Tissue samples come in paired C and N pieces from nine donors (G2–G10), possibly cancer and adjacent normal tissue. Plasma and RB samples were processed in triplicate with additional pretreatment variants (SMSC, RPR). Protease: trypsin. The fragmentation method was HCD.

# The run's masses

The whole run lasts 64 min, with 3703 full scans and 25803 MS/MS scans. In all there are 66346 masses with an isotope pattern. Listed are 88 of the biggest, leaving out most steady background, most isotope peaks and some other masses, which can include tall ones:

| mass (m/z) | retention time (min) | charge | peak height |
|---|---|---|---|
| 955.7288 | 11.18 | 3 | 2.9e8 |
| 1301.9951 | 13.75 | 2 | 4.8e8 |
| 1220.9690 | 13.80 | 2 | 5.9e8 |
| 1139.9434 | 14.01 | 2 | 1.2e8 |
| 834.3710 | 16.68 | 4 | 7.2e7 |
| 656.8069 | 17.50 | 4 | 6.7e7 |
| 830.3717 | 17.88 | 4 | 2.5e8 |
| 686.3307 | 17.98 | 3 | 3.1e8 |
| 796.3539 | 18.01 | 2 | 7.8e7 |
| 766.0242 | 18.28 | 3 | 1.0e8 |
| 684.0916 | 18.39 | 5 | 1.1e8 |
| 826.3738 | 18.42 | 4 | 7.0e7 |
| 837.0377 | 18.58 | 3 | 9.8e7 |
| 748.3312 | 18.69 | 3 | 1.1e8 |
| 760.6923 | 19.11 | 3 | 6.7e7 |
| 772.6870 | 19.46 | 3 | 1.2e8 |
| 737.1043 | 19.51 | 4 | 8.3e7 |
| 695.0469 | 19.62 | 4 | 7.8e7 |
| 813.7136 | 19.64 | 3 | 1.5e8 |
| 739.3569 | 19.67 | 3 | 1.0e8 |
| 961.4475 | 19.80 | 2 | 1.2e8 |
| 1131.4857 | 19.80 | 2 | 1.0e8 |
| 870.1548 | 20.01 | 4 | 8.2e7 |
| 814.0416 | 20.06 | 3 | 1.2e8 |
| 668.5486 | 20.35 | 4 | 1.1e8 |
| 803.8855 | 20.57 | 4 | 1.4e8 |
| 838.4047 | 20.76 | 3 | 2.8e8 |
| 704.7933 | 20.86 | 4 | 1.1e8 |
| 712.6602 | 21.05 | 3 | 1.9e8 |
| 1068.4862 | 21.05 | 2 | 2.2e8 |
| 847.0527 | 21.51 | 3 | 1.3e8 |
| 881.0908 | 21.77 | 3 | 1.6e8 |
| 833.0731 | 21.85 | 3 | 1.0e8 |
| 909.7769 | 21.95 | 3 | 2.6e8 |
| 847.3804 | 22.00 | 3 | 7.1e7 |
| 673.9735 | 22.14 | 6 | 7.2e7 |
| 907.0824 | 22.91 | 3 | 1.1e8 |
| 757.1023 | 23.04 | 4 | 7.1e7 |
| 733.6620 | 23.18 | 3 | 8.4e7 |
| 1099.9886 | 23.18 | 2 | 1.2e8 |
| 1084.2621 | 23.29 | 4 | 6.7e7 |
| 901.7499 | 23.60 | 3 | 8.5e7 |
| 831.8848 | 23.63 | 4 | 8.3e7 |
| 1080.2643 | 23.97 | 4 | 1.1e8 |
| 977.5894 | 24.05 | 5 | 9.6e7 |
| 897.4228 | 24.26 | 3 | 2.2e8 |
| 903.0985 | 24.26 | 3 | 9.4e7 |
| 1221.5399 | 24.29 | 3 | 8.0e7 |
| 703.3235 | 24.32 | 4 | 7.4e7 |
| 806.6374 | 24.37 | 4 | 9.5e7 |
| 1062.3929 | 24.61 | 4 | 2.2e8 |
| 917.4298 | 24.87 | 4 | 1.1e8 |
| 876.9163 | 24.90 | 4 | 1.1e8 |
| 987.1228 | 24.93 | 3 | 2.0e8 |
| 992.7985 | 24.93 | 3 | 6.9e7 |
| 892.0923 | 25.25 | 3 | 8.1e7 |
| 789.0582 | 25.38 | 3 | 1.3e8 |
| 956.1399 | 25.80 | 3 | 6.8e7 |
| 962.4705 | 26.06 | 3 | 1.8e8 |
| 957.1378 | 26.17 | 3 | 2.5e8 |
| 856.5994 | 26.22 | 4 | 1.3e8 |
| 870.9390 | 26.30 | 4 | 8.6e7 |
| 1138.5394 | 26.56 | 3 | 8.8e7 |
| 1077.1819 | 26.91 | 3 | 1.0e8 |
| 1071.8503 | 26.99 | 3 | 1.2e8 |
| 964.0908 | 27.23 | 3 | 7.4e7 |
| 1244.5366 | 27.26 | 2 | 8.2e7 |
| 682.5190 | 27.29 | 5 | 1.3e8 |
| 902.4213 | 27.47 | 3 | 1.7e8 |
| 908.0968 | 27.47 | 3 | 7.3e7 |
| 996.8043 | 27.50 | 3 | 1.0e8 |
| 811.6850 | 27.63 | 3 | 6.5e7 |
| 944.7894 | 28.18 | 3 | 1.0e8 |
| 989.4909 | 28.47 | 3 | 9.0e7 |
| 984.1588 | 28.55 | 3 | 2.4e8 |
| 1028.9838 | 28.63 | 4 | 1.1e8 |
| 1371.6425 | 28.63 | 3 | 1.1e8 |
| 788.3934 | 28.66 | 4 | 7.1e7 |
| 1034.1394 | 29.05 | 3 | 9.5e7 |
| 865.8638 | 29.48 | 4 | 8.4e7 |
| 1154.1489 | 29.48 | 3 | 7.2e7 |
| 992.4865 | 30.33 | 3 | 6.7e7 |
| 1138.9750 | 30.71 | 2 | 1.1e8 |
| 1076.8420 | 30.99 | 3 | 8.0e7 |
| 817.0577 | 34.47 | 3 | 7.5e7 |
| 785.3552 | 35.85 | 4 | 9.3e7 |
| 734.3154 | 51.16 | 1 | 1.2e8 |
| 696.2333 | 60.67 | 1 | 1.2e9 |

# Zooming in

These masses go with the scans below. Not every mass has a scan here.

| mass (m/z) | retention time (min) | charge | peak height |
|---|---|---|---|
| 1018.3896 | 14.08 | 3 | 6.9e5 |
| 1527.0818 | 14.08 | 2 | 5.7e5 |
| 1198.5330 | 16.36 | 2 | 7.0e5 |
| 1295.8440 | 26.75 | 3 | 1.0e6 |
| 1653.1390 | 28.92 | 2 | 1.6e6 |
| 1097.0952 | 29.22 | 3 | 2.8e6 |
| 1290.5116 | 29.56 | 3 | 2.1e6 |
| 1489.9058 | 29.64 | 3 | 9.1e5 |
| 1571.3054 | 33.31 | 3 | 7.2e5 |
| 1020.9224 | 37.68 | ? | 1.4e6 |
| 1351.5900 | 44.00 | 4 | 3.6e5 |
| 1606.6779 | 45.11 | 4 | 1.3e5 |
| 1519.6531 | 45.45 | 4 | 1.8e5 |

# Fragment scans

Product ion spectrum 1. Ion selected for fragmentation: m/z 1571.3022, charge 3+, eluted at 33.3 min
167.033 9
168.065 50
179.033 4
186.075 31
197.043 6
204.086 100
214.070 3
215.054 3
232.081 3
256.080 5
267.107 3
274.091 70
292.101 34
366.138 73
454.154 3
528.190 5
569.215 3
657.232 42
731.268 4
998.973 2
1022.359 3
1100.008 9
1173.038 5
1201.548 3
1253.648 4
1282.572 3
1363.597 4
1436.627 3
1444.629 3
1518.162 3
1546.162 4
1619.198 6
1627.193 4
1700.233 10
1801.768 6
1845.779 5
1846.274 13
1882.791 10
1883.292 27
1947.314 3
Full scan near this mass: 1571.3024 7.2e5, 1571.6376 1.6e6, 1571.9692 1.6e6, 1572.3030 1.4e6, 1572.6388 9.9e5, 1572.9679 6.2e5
Interpretation: not identified

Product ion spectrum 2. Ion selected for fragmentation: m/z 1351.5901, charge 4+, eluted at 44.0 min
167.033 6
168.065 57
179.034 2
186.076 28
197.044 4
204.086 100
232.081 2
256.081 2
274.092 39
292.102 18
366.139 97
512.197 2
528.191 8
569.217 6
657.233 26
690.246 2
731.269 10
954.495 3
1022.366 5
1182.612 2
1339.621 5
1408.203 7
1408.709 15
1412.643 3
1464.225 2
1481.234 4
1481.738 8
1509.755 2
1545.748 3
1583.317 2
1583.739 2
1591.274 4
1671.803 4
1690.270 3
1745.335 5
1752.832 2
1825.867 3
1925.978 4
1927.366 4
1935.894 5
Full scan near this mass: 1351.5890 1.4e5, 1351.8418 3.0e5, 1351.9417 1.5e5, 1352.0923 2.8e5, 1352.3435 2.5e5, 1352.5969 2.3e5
Interpretation: unassigned

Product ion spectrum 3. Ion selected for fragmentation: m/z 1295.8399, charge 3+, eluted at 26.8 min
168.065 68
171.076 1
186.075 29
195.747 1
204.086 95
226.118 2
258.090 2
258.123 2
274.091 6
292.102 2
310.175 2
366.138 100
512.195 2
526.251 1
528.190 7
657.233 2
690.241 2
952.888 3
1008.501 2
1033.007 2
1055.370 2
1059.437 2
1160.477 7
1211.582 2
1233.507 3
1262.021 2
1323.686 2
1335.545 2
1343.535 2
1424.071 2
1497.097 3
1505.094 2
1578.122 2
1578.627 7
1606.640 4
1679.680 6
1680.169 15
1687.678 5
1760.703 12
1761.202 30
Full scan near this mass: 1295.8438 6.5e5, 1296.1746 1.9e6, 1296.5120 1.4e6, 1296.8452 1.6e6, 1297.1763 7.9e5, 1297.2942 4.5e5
Interpretation: AWGTPC(cam)EM(ox)C(cam)PAVNTSEYK plus an N-glycan near 1769 Da; its composition is open
Confidence in the match: good, 90%
Identified fragments:
- 366.138: HexHexNAc oxonium
- 204.086: HexNAc oxonium
- 168.065: HexNAc-2H2O oxonium
- 186.075: HexNAc-H2O oxonium
- 1160.477: Y1++
- 528.190: Hex2HexNAc oxonium
- 1233.507: Y1+Fuc++
- 1424.071: Y4++
- 310.175: y(2)
- 512.195: HexHexNAcFuc oxonium
- 258.123: b(2)
- 1008.501: y(9)
- 258.090: internal PC(cam)
- 1262.021: Y2++
- 1505.094: Y5++
- 526.251: y(4)

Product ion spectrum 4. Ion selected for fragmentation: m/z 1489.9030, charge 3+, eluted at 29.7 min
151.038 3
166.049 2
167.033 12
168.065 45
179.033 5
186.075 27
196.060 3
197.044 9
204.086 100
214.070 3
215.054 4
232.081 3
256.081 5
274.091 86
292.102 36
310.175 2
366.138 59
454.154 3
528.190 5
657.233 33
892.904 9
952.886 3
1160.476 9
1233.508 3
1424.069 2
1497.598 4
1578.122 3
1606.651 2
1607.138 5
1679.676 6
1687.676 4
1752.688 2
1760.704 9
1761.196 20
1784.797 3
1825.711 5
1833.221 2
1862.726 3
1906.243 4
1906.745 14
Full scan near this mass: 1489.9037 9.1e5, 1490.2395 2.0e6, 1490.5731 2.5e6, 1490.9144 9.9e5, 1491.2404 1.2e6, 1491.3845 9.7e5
Interpretation: none found

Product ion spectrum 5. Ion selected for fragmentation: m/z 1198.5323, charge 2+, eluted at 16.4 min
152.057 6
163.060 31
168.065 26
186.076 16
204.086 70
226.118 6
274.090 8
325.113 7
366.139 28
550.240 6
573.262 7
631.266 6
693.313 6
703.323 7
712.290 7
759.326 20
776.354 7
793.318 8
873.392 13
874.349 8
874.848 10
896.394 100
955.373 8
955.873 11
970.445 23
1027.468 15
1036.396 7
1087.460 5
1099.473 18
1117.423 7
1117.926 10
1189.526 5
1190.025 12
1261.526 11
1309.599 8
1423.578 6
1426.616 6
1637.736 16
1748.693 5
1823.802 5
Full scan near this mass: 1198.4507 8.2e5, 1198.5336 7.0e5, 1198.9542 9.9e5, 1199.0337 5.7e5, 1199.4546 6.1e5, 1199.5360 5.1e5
Interpretation: GESGNKGEP(ox)GSAGPQGPP(ox)GPSGEEGK
Confidence in the match: tentative, 40%
Identified fragments:
- 970.445: y(10)
- 759.326: b(8)
- 1637.736: y(18)
- 1027.468: y(11)
- 873.392: y(9)
- 1190.025: parent-NH3++
- 1309.599: y(14)
- 703.323: y(7)
- 573.262: b(6)
- 1426.616: b(16)
- 226.118: internal AGP
- 1087.460: b(12)
- 1189.526: parent-H2O++
- 1823.802: y(20)

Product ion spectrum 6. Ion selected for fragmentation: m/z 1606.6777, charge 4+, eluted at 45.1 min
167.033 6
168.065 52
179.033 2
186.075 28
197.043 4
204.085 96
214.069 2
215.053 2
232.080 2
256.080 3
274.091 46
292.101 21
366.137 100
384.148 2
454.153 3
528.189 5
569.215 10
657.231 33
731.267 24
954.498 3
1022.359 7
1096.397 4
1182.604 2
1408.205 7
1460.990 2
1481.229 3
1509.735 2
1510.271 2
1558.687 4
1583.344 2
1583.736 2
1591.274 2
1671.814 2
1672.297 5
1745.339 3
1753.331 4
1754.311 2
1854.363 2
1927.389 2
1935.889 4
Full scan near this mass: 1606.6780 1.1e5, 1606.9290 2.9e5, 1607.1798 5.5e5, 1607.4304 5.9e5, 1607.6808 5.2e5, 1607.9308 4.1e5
Interpretation: unidentified

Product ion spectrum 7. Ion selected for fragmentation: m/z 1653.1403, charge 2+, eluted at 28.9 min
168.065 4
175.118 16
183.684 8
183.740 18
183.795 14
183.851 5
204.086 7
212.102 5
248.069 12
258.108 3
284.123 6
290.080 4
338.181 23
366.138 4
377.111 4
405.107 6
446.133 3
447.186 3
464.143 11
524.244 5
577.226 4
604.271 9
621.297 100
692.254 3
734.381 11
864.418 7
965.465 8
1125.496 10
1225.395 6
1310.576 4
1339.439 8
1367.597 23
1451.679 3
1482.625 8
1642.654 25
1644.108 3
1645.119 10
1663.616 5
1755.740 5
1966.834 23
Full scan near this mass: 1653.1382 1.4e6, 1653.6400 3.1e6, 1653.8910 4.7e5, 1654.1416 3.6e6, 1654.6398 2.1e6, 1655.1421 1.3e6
Interpretation: none found

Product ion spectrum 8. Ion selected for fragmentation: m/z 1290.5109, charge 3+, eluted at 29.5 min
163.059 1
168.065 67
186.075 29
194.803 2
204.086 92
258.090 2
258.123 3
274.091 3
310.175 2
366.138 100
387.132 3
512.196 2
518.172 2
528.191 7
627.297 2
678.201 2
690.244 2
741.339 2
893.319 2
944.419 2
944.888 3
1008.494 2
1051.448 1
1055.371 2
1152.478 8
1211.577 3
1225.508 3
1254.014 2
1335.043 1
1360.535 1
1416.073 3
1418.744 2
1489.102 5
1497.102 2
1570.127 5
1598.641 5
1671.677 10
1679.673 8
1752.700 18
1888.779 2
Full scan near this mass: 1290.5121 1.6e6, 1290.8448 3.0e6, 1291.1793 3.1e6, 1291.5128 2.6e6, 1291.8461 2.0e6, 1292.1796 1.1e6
Interpretation: AWGTPC(cam)EMC(cam)PAVNTSEYK, glycosylated (about 1769 Da of glycan, composition uncertain)
Confidence in the match: good, 90%
Identified fragments:
- 366.138: HexHexNAc oxonium
- 204.086: HexNAc oxonium
- 168.065: HexNAc-2H2O oxonium
- 186.075: HexNAc-H2O oxonium
- 1152.478: Y1++
- 528.191: Hex2HexNAc oxonium
- 1225.508: Y1+Fuc++
- 1416.073: Y4++
- 387.132: internal PC(cam)E
- 258.123: b(2)
- 1497.102: Y5++
- 1008.494: y(9)
- 512.196: HexHexNAcFuc oxonium
- 258.090: internal PC(cam)
- 678.201: internal PC(cam)EMC(cam)
- 741.339: y(6)
- 1254.014: Y2++
- 310.175: y(2)
- 518.172: internal PC(cam)EM
- 627.297: y(5)
- 1335.043: Y3++
- 1360.535: b(12)

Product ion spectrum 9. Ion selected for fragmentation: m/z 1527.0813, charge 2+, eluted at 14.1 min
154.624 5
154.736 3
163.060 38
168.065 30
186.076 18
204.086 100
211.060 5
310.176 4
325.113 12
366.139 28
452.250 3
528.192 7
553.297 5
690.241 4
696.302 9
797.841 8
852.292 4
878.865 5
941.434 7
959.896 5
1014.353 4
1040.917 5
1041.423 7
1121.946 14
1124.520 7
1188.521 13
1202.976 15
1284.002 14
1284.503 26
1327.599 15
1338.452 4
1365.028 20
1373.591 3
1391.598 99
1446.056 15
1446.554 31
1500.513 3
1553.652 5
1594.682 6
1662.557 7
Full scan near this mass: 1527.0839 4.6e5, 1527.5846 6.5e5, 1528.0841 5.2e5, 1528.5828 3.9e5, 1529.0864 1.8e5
Interpretation: AM(ox)SSN(HexNAc2Hex9)ETAAYK
Confidence in the match: good, 90%
Identified fragments:
- 204.086: HexNAc oxonium
- 1391.598: Y1
- 168.065: HexNAc-2H2O oxonium
- 366.139: HexHexNAc oxonium
- 186.076: HexNAc-H2O oxonium
- 1188.521: Y0
- 696.302: Y1++
- 797.841: Y2++
- 1041.423: Y5++ M+1
- 528.192: Hex2HexNAc oxonium
- 1594.682: Y2
- 959.896: Y4++
- 878.865: Y3++
- 553.297: y(5)
- 1040.917: Y5++
- 310.176: y(2)
- 452.250: y(4)

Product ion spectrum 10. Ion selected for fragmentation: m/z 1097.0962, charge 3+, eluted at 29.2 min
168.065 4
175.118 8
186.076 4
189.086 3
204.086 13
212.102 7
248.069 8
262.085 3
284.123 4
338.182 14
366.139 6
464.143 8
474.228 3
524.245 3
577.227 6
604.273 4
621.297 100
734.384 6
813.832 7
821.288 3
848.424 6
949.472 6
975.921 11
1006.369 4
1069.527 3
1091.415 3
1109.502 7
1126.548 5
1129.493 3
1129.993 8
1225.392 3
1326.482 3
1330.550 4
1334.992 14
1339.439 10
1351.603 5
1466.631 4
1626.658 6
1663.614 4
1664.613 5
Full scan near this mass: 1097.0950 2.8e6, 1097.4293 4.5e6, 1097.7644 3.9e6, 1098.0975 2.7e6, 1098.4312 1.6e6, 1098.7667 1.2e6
Interpretation: SC(cam)TDIDEC(cam)EDNPNIC(cam)DGGQC(cam)TNIPGEYR
Confidence in the match: firm, 99%
Identified fragments:
- 621.297: y(5)
- 338.182: y(2)
- 975.921: y(17)++
- 1339.439: b(11)
- 464.143: b(4)
- 175.118: y(1)
- 248.069: b(2)
- 813.832: y(14)++
- 1109.502: y(9)
- 212.102: internal NP
- 734.384: y(6)
- 949.472: y(8)
- 848.424: y(7)
- 577.227: b(5)
- 1626.658: y(14)
- 1664.613: b(14) M+1
- 1351.603: y(12)
- 1663.614: b(14)
- 604.273: y(5)-NH3
- 1466.631: y(13)
- 284.123: internal PGE
- 524.245: y(4)
- 1225.392: b(10)
- 821.288: b(7)
- 1091.415: parent-NH3+++
- 262.085: internal C(cam)T

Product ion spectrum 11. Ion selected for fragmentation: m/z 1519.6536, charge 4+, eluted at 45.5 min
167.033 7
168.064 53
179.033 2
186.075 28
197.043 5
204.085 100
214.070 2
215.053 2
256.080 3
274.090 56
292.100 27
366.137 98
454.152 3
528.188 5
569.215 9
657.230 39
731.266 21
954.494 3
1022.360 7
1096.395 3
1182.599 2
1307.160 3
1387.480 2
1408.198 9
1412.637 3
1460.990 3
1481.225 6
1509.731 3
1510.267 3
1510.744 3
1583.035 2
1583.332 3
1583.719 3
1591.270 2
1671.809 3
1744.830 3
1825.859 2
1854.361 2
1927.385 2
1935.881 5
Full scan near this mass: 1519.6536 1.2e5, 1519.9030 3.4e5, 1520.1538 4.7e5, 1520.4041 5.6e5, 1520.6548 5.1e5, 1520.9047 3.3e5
Interpretation: none found

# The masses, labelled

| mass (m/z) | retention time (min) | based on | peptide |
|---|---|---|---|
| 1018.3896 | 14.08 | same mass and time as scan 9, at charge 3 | AM(ox)SSN(HexNAc2Hex9)ETAAYK |
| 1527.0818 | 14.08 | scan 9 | AM(ox)SSN(HexNAc2Hex9)ETAAYK |
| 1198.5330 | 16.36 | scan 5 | GESGNKGEP(ox)GSAGPQGPP(ox)GPSGEEGK (only a guess) |
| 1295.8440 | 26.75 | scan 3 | AWGTPC(cam)EM(ox)C(cam)PAVNTSEYK, glycosylated (about 1769 Da of glycan, composition uncertain) |
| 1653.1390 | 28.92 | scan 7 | unknown |
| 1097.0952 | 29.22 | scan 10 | SC(cam)TDIDEC(cam)EDNPNIC(cam)DGGQC(cam)TNIPGEYR |
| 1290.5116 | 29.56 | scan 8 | AWGTPC(cam)EMC(cam)PAVNTSEYK carrying about 1769 Da of N-glycan of unsettled composition |
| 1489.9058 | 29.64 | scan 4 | unknown |
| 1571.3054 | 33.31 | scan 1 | unknown |
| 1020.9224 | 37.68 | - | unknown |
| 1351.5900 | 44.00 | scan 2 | unknown |
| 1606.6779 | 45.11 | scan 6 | unknown |
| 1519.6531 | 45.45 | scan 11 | unknown |